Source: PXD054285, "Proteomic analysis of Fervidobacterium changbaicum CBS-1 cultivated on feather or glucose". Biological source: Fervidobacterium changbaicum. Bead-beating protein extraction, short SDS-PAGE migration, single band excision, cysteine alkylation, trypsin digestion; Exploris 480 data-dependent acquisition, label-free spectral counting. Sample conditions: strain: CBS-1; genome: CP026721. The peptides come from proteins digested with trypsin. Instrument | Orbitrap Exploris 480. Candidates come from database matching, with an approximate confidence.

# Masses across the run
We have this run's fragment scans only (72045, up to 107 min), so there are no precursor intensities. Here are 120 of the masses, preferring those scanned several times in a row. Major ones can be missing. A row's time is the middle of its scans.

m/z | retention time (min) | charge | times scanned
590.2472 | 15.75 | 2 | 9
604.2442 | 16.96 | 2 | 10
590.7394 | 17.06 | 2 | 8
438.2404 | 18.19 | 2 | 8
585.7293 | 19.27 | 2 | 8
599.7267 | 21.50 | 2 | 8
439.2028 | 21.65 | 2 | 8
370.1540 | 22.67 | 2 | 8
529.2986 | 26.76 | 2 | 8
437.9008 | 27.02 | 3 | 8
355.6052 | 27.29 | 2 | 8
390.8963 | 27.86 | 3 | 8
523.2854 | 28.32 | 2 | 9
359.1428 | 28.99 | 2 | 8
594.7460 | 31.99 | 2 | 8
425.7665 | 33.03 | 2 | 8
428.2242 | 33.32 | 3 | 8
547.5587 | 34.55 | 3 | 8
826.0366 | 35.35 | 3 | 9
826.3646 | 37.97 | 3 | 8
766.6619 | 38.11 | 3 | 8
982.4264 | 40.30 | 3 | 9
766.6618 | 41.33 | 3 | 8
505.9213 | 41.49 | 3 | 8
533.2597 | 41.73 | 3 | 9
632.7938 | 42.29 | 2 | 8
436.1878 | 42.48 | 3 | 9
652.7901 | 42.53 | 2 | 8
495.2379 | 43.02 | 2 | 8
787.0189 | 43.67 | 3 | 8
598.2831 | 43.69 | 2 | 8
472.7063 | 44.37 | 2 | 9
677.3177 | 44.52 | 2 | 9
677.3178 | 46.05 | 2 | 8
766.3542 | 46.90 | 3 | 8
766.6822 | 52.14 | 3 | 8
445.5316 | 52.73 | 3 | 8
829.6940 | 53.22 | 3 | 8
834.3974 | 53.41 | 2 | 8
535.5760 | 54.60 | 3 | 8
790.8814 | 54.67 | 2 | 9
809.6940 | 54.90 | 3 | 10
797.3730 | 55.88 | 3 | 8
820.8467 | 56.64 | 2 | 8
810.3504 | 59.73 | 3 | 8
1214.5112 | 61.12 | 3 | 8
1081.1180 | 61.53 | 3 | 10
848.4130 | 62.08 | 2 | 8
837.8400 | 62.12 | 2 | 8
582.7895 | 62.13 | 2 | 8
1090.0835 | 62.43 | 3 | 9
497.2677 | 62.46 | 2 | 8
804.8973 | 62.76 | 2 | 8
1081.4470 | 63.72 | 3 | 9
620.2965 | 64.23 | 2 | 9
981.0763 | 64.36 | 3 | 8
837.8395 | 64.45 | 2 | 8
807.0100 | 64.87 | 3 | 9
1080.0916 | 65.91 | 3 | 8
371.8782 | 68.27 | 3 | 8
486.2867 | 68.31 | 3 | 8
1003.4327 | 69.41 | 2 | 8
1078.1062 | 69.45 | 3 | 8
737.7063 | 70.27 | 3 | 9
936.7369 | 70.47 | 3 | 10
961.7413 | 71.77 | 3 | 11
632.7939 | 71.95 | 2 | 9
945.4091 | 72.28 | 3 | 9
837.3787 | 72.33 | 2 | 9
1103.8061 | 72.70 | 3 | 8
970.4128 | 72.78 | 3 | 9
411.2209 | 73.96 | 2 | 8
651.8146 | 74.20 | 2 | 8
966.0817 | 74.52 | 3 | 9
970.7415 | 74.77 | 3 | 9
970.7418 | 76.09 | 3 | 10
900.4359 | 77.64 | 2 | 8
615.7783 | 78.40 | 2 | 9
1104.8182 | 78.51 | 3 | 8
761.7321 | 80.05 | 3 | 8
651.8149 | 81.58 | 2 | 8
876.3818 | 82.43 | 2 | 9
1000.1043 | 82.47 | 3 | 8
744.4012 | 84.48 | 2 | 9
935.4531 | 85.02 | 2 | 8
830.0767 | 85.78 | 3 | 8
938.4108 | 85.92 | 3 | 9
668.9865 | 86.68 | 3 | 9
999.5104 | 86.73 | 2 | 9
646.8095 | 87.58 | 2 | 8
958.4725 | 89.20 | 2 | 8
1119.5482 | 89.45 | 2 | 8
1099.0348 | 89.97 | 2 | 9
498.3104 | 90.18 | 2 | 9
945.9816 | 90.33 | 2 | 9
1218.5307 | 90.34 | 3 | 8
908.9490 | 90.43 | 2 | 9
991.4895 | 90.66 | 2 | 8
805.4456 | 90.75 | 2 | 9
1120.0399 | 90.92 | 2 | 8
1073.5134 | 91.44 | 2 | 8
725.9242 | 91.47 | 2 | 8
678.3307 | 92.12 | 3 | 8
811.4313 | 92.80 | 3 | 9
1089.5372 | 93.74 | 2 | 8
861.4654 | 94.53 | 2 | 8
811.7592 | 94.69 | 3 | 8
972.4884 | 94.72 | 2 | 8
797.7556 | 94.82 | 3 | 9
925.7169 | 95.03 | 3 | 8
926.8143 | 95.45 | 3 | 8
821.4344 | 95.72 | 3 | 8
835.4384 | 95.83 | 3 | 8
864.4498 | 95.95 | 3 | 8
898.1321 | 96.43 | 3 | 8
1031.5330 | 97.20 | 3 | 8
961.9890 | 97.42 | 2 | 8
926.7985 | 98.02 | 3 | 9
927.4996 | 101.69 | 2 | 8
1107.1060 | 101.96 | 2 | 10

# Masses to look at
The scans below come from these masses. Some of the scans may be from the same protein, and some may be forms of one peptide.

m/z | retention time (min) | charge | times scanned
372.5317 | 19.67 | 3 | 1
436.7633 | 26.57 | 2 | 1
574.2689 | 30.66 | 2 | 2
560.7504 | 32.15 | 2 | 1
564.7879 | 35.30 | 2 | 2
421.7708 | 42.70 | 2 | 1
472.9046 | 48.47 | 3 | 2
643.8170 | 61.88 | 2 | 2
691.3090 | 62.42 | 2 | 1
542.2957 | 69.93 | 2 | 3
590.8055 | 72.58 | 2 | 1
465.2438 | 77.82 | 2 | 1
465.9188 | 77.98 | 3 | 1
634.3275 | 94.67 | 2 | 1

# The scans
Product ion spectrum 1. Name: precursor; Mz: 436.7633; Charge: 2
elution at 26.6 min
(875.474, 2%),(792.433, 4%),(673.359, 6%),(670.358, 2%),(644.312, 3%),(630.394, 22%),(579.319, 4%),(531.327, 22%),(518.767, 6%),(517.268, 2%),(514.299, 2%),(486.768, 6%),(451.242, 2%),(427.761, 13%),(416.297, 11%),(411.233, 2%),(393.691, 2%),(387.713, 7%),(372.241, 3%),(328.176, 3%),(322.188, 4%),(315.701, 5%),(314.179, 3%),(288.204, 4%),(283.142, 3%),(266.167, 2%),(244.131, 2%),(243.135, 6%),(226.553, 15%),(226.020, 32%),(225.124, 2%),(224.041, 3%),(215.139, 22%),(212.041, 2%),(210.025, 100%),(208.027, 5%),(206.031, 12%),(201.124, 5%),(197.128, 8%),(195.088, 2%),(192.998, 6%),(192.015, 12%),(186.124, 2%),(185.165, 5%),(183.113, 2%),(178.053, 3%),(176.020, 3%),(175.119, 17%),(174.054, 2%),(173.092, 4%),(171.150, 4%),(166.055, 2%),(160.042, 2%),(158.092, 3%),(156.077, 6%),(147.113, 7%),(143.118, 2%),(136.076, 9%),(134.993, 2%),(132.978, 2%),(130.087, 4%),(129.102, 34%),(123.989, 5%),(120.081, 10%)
Putative peptide: ELVDKLR
ID confidence: 95%
Fragment assignments:
m/z 175.119: y1+
m/z 288.204: y2+
m/z 416.297: y3+
m/z 531.327: y4+
m/z 266.167: y4++
m/z 630.394: y5+
m/z 315.701: y5++
m/z 372.241: y6++
m/z 243.135: b2+
m/z 158.092: y1-NH3+
m/z 514.299: y4-NH3+
m/z 225.124: b2-H2O+
m/z 215.139: a2+
m/z 427.761: precursor-H2O++

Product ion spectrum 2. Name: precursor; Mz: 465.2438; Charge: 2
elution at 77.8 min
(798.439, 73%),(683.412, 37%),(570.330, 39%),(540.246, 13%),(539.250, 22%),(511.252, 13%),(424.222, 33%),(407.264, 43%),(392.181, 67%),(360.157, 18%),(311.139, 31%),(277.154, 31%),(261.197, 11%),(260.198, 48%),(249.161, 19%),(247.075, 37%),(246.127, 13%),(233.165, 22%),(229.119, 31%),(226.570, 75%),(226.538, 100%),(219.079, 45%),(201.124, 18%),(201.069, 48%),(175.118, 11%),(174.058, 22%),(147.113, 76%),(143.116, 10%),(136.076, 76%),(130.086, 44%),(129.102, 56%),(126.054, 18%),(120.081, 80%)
Putative peptide: MDLYFIK
ID confidence: 99%
Fragment assignments:
m/z 147.113: y1+
m/z 260.198: y2+
m/z 407.264: y3+
m/z 570.330: y4+
m/z 683.412: y5+
m/z 798.439: y6+
m/z 247.075: b2+
m/z 360.157: b3+
m/z 129.102: y1-H2O+
m/z 130.086: y1-NH3+
m/z 277.154: y4-NH3++
m/z 219.079: a2+
m/z 201.124: internal DL-CO
m/z 229.119: internal DL
m/z 311.139: internal YF
m/z 392.181: internal DLY
m/z 424.222: internal LYF
m/z 539.250: internal DLYF
m/z 120.081: F immonium
m/z 136.076: Y immonium

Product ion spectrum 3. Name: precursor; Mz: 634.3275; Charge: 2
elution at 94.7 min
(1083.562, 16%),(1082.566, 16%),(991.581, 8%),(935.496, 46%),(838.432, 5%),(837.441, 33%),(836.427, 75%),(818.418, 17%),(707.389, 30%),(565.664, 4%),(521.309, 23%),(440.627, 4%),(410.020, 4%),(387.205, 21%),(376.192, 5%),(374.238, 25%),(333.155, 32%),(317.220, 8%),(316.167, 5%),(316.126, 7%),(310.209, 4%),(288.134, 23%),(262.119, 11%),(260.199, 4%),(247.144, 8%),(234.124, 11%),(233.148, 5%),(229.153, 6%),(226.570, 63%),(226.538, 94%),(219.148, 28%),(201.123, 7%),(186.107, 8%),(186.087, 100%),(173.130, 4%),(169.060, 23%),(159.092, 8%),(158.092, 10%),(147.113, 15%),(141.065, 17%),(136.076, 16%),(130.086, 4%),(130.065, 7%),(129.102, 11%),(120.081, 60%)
Putative peptide: ANFVEWFGGLK
ID confidence: 99%
Fragment assignments:
m/z 147.113: y1+
m/z 260.199: y2+
m/z 317.220: y3+
m/z 374.238: y4+
m/z 521.309: y5+
m/z 707.389: y6+
m/z 836.427: y7+
m/z 935.496: y8+
m/z 1082.566: y9+
m/z 186.087: b2+
m/z 333.155: b3+
m/z 129.102: y1-H2O+
m/z 130.086: y1-NH3+
m/z 818.418: y7-H2O+
m/z 169.060: b2-NH3+
m/z 316.126: b3-NH3+
m/z 158.092: a2+
m/z 219.148: internal FV-CO
m/z 234.124: internal NF-CO
m/z 247.144: internal FV
m/z 262.119: internal NF
m/z 120.081: F immonium
m/z 159.092: W immonium
m/z 1083.562: y9+ isotope

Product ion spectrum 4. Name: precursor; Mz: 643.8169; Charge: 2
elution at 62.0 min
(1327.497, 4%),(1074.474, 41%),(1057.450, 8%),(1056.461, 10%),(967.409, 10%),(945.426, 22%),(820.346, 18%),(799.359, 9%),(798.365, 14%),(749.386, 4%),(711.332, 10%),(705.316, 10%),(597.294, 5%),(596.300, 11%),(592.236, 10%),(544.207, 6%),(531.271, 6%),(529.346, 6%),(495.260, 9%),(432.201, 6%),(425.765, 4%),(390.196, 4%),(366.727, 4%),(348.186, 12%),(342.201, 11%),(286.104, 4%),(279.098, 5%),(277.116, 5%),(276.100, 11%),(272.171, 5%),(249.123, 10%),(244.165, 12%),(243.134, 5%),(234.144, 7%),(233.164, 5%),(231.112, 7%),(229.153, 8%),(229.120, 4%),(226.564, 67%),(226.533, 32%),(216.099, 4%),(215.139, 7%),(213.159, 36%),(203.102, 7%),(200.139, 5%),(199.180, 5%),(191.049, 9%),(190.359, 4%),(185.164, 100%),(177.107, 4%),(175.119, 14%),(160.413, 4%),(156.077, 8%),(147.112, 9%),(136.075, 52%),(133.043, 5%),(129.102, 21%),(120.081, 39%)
Putative peptide: VIEFSDTFNSK
ID confidence: 99%
Fragment assignments:
m/z 147.112: y1+
m/z 234.144: y2+
m/z 348.186: y3+
m/z 495.260: y4+
m/z 596.300: y5+
m/z 711.332: y6+
m/z 798.365: y7+
m/z 945.426: y8+
m/z 1074.474: y9+
m/z 213.159: b2+
m/z 342.201: b3+
m/z 129.102: y1-H2O+
m/z 1056.461: y9-H2O+
m/z 1057.450: y9-NH3+
m/z 185.164: a2+
m/z 215.139: internal IE-CO
m/z 231.112: internal TF-H2O
m/z 243.134: internal IE
m/z 249.123: internal TF
m/z 277.116: internal EF
m/z 120.081: F immonium

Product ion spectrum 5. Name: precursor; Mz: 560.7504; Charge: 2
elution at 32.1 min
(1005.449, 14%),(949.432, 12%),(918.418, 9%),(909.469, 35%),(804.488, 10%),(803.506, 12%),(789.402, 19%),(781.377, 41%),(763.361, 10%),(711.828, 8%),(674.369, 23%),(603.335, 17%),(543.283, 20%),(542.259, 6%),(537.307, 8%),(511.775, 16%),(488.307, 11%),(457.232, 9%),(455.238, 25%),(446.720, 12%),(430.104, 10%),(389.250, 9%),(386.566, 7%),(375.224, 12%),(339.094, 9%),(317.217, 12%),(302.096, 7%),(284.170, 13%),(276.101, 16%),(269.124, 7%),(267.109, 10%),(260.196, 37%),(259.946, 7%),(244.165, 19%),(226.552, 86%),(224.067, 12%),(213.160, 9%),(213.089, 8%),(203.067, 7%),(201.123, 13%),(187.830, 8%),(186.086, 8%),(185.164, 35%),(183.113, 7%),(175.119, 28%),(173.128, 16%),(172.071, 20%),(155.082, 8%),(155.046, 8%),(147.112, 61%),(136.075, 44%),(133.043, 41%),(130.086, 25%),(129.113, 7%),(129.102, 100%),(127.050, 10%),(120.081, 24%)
Putative peptide: GNC[Carbamidomethyl]DADIDLK
ID confidence: 99%
Fragment assignments:
m/z 147.112: y1+
m/z 260.196: y2+
m/z 375.224: y3+
m/z 488.307: y4+
m/z 603.335: y5+
m/z 674.369: y6+
m/z 789.402: y7+
m/z 949.432: y8+
m/z 172.071: b2+
m/z 129.102: y1-H2O+
m/z 130.086: y1-NH3+
m/z 155.046: b2-NH3+
m/z 430.104: b4-NH3+
m/z 302.096: internal DAD
m/z 457.232: internal DIDL
m/z 133.043: C(cam) immonium

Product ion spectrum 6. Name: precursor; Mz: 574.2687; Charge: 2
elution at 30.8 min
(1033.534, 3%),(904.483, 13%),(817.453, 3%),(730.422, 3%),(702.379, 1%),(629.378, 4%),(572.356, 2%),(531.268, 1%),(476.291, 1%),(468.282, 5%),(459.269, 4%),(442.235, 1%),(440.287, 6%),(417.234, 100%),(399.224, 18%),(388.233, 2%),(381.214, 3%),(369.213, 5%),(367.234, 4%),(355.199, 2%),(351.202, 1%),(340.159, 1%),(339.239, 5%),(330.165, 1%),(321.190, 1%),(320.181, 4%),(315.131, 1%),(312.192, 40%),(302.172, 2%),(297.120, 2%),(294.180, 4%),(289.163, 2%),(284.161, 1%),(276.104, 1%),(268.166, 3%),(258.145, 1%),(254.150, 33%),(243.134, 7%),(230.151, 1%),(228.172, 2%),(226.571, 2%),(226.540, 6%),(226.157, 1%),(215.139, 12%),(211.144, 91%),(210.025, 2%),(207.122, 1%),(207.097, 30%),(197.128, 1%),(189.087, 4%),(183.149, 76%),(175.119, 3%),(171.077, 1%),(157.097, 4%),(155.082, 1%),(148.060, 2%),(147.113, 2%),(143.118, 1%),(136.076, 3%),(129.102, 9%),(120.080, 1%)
Putative peptide: not identified

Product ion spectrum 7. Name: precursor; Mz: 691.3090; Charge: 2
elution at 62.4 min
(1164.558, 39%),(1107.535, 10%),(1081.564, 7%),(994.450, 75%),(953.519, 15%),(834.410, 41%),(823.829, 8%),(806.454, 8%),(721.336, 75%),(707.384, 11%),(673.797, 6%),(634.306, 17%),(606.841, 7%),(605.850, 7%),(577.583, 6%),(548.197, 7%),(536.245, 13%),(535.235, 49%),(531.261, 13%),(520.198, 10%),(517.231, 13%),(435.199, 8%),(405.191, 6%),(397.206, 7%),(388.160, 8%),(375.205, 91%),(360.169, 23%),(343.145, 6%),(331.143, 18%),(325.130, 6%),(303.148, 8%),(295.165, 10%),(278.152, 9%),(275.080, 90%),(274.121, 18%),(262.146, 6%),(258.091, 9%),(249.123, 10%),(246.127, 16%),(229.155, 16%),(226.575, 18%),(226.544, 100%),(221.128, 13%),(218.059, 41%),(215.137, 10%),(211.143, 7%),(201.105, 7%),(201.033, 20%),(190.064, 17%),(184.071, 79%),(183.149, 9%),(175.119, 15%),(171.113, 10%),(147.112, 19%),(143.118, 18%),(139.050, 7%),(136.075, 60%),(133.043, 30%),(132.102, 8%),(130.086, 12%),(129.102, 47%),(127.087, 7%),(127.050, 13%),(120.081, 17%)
Putative peptide: GC[Carbamidomethyl]GLC[Carbamidomethyl]ISVC[Carbamidomethyl]PMK
ID confidence: 99%
Fragment assignments:
m/z 147.112: y1+
m/z 278.152: y2+
m/z 375.205: y3+
m/z 535.235: y4+
m/z 634.306: y5+
m/z 721.336: y6+
m/z 834.410: y7+
m/z 994.450: y8+
m/z 1107.535: y9+
m/z 1164.558: y10+
m/z 218.059: b2+
m/z 275.080: b3+
m/z 388.160: b4+
m/z 548.197: b5+
m/z 129.102: y1-H2O+
m/z 130.086: y1-NH3+
m/z 190.064: a2+
m/z 360.169: a4+
m/z 520.198: a5+
m/z 143.118: internal GL-CO
m/z 171.113: internal GL
m/z 246.127: internal LC[Carbamidomethyl]-CO
m/z 258.091: internal C[Carbamidomethyl]P
m/z 274.121: internal LC[Carbamidomethyl]
m/z 331.143: internal C[Carbamidomethyl]GL
m/z 133.043: C(cam) immonium

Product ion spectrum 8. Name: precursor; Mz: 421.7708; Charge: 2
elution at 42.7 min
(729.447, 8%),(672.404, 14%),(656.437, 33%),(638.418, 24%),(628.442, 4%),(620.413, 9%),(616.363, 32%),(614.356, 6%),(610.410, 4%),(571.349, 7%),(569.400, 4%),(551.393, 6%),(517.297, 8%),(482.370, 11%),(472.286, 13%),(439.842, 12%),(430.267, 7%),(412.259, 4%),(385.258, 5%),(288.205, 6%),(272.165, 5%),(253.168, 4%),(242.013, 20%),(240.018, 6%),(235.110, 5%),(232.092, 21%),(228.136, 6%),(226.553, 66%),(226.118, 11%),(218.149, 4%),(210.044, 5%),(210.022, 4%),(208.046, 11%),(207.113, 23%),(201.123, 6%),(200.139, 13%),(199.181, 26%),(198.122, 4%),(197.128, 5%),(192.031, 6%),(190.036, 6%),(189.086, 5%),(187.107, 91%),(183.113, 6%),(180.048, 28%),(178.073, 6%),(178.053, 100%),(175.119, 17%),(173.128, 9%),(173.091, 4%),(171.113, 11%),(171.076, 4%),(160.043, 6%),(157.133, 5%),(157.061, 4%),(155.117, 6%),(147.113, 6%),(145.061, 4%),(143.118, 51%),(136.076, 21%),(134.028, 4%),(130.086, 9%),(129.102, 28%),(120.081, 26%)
Putative peptide: no confident match

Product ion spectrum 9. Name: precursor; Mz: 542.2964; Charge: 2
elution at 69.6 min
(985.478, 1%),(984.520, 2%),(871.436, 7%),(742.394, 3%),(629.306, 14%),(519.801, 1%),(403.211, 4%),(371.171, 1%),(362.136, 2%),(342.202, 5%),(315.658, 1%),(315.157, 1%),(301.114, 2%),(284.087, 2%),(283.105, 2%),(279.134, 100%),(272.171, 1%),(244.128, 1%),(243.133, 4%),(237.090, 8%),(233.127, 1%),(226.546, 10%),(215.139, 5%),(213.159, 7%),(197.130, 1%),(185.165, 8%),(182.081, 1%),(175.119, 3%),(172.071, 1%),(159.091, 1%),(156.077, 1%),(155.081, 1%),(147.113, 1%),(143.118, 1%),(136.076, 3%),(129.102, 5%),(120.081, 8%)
Putative peptide: VLEIPEMPR
ID confidence: 99%
Fragment assignments:
m/z 175.119: y1+
m/z 272.171: y2+
m/z 403.211: y3+
m/z 629.306: y5+
m/z 315.157: y5++
m/z 742.394: y6+
m/z 871.436: y7+
m/z 984.520: y8+
m/z 213.159: b2+
m/z 342.202: b3+
m/z 185.165: a2+

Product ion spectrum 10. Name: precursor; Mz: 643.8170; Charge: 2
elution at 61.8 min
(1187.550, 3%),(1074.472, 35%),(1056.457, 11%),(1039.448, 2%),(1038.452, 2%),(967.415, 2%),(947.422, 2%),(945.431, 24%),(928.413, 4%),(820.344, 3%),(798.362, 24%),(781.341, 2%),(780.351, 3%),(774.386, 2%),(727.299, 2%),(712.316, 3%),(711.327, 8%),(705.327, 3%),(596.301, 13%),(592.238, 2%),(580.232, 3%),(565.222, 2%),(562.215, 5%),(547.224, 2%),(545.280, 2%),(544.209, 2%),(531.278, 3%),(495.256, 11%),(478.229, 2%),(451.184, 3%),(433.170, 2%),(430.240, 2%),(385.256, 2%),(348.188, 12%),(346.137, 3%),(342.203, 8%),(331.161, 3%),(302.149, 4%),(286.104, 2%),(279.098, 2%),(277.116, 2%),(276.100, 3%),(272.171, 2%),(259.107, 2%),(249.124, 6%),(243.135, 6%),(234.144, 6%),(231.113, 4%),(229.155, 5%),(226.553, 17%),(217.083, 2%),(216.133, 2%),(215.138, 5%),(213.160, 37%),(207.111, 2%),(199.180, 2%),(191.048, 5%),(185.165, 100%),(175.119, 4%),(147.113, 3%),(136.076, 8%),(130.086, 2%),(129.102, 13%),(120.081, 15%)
Same precursor as scan 4 and at about the same time. The peaks in common include scan 4's y2+, y3+, y4+, y5+, y6+, y7+, y8+ and y9+.
Putative peptide: VIEFSDTFNSK
ID confidence: 99%
Fragment assignments:
m/z 147.113: y1+
m/z 234.144: y2+
m/z 348.188: y3+
m/z 495.256: y4+
m/z 596.301: y5+
m/z 711.327: y6+
m/z 798.362: y7+
m/z 945.431: y8+
m/z 1074.472: y9+
m/z 1187.550: y10+
m/z 213.160: b2+
m/z 342.203: b3+
m/z 129.102: y1-H2O+
m/z 130.086: y1-NH3+
m/z 216.133: y2-H2O+
m/z 331.161: y3-NH3+
m/z 478.229: y4-NH3+
m/z 780.351: y7-H2O+
m/z 781.341: y7-NH3+
m/z 1056.457: y9-H2O+
m/z 185.165: a2+
m/z 215.138: internal IE-CO
m/z 217.083: internal DT
m/z 231.113: internal TF-H2O
m/z 243.135: internal IE
m/z 249.124: internal TF
m/z 259.107: internal EF-H2O
m/z 277.116: internal EF
m/z 451.184: internal FSDT
m/z 120.081: F immonium

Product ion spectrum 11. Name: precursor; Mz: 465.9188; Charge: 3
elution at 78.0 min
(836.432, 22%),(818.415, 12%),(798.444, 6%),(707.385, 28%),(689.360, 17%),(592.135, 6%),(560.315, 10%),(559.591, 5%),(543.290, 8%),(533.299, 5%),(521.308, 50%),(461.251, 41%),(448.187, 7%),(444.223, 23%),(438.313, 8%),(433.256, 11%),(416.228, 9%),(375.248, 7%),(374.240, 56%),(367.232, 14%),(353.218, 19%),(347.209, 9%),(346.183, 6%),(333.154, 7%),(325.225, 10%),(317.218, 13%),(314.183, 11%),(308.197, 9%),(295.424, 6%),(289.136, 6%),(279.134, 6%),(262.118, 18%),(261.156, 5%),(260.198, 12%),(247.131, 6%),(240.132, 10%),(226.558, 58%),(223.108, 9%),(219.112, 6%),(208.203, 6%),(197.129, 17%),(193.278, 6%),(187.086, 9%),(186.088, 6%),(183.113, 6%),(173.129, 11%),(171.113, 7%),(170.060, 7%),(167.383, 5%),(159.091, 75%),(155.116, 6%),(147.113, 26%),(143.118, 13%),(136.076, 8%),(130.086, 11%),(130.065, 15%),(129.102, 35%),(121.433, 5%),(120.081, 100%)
Compared with scan 3, the neutral mass is about 128.09 Da heavier. Shared peaks include that scan's y1+, y2+, y3+, y4+, y5+, y6+ and y7+. Moved by the same mass: that scan's b2+ to 314.183 (b3+ here), b3+ to 461.251 (b4+ here).
Putative peptide: KANFVEWFGGLK
ID confidence: 99%
Fragment assignments:
m/z 147.113: y1+
m/z 260.198: y2+
m/z 317.218: y3+
m/z 374.240: y4+
m/z 521.308: y5+
m/z 261.156: y5++
m/z 707.385: y6+
m/z 836.432: y7+
m/z 314.183: b3+
m/z 461.251: b4+
m/z 560.315: b5+
m/z 689.360: b6+
m/z 129.102: y1-H2O+
m/z 130.086: y1-NH3+
m/z 818.415: y7-H2O+
m/z 183.113: b2-NH3+
m/z 444.223: b4-NH3+
m/z 543.290: b5-NH3+
m/z 433.256: a4+
m/z 143.118: internal GL-CO
m/z 171.113: internal GL
m/z 186.088: internal AN
m/z 262.118: internal NF
m/z 333.154: internal ANF
m/z 120.081: F immonium
m/z 159.091: W immonium

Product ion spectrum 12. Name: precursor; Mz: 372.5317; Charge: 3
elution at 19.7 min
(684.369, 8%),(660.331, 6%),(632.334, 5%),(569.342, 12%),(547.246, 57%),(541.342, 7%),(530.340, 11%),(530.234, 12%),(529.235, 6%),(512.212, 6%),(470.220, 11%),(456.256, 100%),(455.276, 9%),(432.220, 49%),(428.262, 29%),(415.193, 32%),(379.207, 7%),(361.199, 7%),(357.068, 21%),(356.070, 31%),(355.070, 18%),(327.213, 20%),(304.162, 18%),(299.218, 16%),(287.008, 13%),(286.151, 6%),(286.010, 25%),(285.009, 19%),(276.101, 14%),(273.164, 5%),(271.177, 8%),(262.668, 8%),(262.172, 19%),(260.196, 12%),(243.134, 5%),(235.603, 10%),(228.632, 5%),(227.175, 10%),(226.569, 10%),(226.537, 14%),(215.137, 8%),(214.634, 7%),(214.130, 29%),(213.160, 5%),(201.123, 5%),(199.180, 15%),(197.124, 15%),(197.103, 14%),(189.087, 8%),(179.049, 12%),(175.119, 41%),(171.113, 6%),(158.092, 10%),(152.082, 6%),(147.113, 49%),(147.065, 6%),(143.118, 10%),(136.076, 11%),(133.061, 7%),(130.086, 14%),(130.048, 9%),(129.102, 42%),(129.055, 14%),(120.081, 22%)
Putative peptide: GRIEIDQER
ID confidence: 99%
Fragment assignments:
m/z 175.119: y1+
m/z 304.162: y2+
m/z 432.220: y3+
m/z 547.246: y4+
m/z 660.331: y5+
m/z 214.130: b2+
m/z 327.213: b3+
m/z 456.256: b4+
m/z 228.632: b4++
m/z 569.342: b5+
m/z 684.369: b6+
m/z 158.092: y1-NH3+
m/z 286.151: y2-H2O+
m/z 415.193: y3-NH3+
m/z 529.235: y4-H2O+
m/z 197.103: b2-NH3+
m/z 299.218: a3+
m/z 428.262: a4+
m/z 541.342: a5+
m/z 215.137: internal IE-CO
m/z 243.134: internal IE

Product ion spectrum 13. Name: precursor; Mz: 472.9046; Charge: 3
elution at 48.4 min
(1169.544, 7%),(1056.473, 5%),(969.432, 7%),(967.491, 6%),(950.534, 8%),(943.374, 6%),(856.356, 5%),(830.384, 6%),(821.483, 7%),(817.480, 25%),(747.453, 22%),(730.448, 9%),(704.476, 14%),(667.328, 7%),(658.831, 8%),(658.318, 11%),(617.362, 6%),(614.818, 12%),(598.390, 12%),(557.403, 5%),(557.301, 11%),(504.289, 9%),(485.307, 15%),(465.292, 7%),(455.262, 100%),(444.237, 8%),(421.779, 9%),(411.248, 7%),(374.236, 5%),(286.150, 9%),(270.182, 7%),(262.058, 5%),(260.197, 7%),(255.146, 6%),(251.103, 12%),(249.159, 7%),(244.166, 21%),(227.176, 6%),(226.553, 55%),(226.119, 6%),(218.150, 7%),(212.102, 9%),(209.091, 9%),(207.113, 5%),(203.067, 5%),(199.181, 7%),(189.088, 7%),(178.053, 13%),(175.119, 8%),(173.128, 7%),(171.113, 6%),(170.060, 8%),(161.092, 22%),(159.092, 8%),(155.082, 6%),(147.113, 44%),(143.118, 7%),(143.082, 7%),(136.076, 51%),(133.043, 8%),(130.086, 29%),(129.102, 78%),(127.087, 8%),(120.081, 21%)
Putative peptide: TSDYEYRELLK
ID confidence: 99%
Fragment assignments:
m/z 147.113: y1+
m/z 260.197: y2+
m/z 821.483: y6+
m/z 411.248: y6++
m/z 950.534: y7+
m/z 557.301: y8++
m/z 614.818: y9++
m/z 658.318: y10++
m/z 189.088: b2+
m/z 129.102: y1-H2O+
m/z 130.086: y1-NH3+
m/z 485.307: y4-NH3+
m/z 161.092: a2+
m/z 136.076: Y immonium

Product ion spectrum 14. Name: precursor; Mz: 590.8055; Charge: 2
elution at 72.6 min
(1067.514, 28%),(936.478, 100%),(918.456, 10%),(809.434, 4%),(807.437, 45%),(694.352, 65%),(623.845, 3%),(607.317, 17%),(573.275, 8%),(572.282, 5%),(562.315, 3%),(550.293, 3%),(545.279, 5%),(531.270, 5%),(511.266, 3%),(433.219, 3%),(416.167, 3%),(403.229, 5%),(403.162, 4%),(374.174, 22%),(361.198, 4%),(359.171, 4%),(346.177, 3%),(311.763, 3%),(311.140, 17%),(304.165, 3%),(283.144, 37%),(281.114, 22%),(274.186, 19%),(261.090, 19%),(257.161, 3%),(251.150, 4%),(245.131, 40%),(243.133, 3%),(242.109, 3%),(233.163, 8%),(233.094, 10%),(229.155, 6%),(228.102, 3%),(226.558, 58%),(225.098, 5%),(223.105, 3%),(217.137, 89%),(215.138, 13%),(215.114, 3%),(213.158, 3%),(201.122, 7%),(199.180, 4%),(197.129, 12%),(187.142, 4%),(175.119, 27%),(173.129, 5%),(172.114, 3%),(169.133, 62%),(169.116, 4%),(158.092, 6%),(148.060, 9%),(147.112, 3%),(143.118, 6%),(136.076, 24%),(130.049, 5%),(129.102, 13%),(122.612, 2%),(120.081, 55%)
Putative peptide: IMEISGFEVR
ID confidence: 99%
Fragment assignments:
m/z 175.119: y1+
m/z 274.186: y2+
m/z 403.229: y3+
m/z 550.293: y4+
m/z 607.317: y5+
m/z 304.165: y5++
m/z 694.352: y6+
m/z 807.437: y7+
m/z 936.478: y8+
m/z 1067.514: y9+
m/z 245.131: b2+
m/z 374.174: b3+
m/z 158.092: y1-NH3+
m/z 257.161: y2-NH3+
m/z 918.456: y8-H2O+
m/z 217.137: a2+
m/z 346.177: a3+
m/z 173.129: internal IS-CO
m/z 201.122: internal IS
m/z 215.138: internal EI-CO
m/z 233.094: internal ME-CO
m/z 243.133: internal EI
m/z 261.090: internal ME
m/z 120.081: F immonium

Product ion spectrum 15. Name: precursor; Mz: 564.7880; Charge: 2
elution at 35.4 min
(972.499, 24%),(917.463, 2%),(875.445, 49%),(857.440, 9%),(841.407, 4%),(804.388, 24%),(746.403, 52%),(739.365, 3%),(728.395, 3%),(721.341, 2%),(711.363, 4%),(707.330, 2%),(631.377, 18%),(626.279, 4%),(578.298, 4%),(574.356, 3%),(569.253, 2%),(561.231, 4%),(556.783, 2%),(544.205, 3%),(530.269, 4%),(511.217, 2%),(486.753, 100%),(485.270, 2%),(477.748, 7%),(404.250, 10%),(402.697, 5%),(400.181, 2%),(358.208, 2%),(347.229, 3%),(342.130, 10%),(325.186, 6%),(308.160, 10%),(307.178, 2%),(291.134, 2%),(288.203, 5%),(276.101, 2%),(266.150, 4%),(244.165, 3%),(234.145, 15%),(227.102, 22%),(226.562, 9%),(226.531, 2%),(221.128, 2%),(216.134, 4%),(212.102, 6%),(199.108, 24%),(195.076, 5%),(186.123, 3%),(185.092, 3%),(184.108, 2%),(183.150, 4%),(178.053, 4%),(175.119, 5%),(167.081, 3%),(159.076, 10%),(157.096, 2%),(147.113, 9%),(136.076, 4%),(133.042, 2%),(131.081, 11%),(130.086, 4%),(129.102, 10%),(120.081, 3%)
Putative peptide: NPLPEGYNPK
ID confidence: 99%
Fragment assignments:
m/z 147.113: y1+
m/z 244.165: y2+
m/z 358.208: y3+
m/z 578.298: y5+
m/z 707.330: y6+
m/z 804.388: y7+
m/z 402.697: y7++
m/z 917.463: y8+
m/z 212.102: b2+
m/z 325.186: b3+
m/z 129.102: y1-H2O+
m/z 130.086: y1-NH3+
m/z 195.076: b2-NH3+
m/z 307.178: b3-H2O+
m/z 308.160: b3-NH3+
m/z 184.108: a2+
m/z 136.076: Y immonium

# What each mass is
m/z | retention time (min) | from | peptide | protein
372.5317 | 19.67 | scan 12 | GRIEIDQER | Ferredoxin family protein (A0ABX5QPR1)
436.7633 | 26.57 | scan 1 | ELVDKLR | Phosphoesterase (A0ABX5QRW8)
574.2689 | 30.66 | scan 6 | unknown | -
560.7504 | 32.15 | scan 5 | GNC[Carbamidomethyl]DADIDLK | Phosphoesterase (A0ABX5QRW8)
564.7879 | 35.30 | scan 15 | NPLPEGYNPK | Phosphoesterase (A0ABX5QRW8)
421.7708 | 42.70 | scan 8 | unknown | -
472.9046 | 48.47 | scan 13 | TSDYEYRELLK | phosphoenolpyruvate carboxykinase (ATP) (A0AAE5XC84)
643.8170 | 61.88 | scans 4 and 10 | VIEFSDTFNSK | Ferredoxin family protein (A0ABX5QPR1)
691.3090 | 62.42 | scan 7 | GC[Carbamidomethyl]GLC[Carbamidomethyl]ISVC[Carbamidomethyl]PMK | Ferredoxin family protein (A0ABX5QPR1)
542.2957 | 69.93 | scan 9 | VLEIPEMPR | Phosphoesterase (A0ABX5QRW8)
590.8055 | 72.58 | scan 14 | IMEISGFEVR | phosphoenolpyruvate carboxykinase (ATP) (A0AAE5XC84)
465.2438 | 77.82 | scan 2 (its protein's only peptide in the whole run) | MDLYFIK | DUF4899 domain-containing protein (A0AAE5XBU8) (rests on one peptide)
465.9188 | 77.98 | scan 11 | KANFVEWFGGLK | phosphoenolpyruvate carboxykinase (ATP) (A0AAE5XC84)
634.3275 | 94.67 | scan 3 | ANFVEWFGGLK | phosphoenolpyruvate carboxykinase (ATP) (A0AAE5XC84)

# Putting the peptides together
- Scans 1, 5, 9 and 15: 4 peptides of Phosphoesterase (CBS1_05365, A0ABX5QRW8). These scans cover residues 47-63 and 72-90 of its 199 residues.
- Scans 3, 11, 13 and 14: 4 peptides of phosphoenolpyruvate carboxykinase (ATP) (CBS1_06525, A0AAE5XC84). These scans cover residues 473-505 of its 543 residues.
- Scans 4, 7, 10 and 12: 3 peptides of Ferredoxin family protein (CBS1_01020, A0ABX5QPR1). These scans cover residues 6-14 and 17-39 of its 76 residues.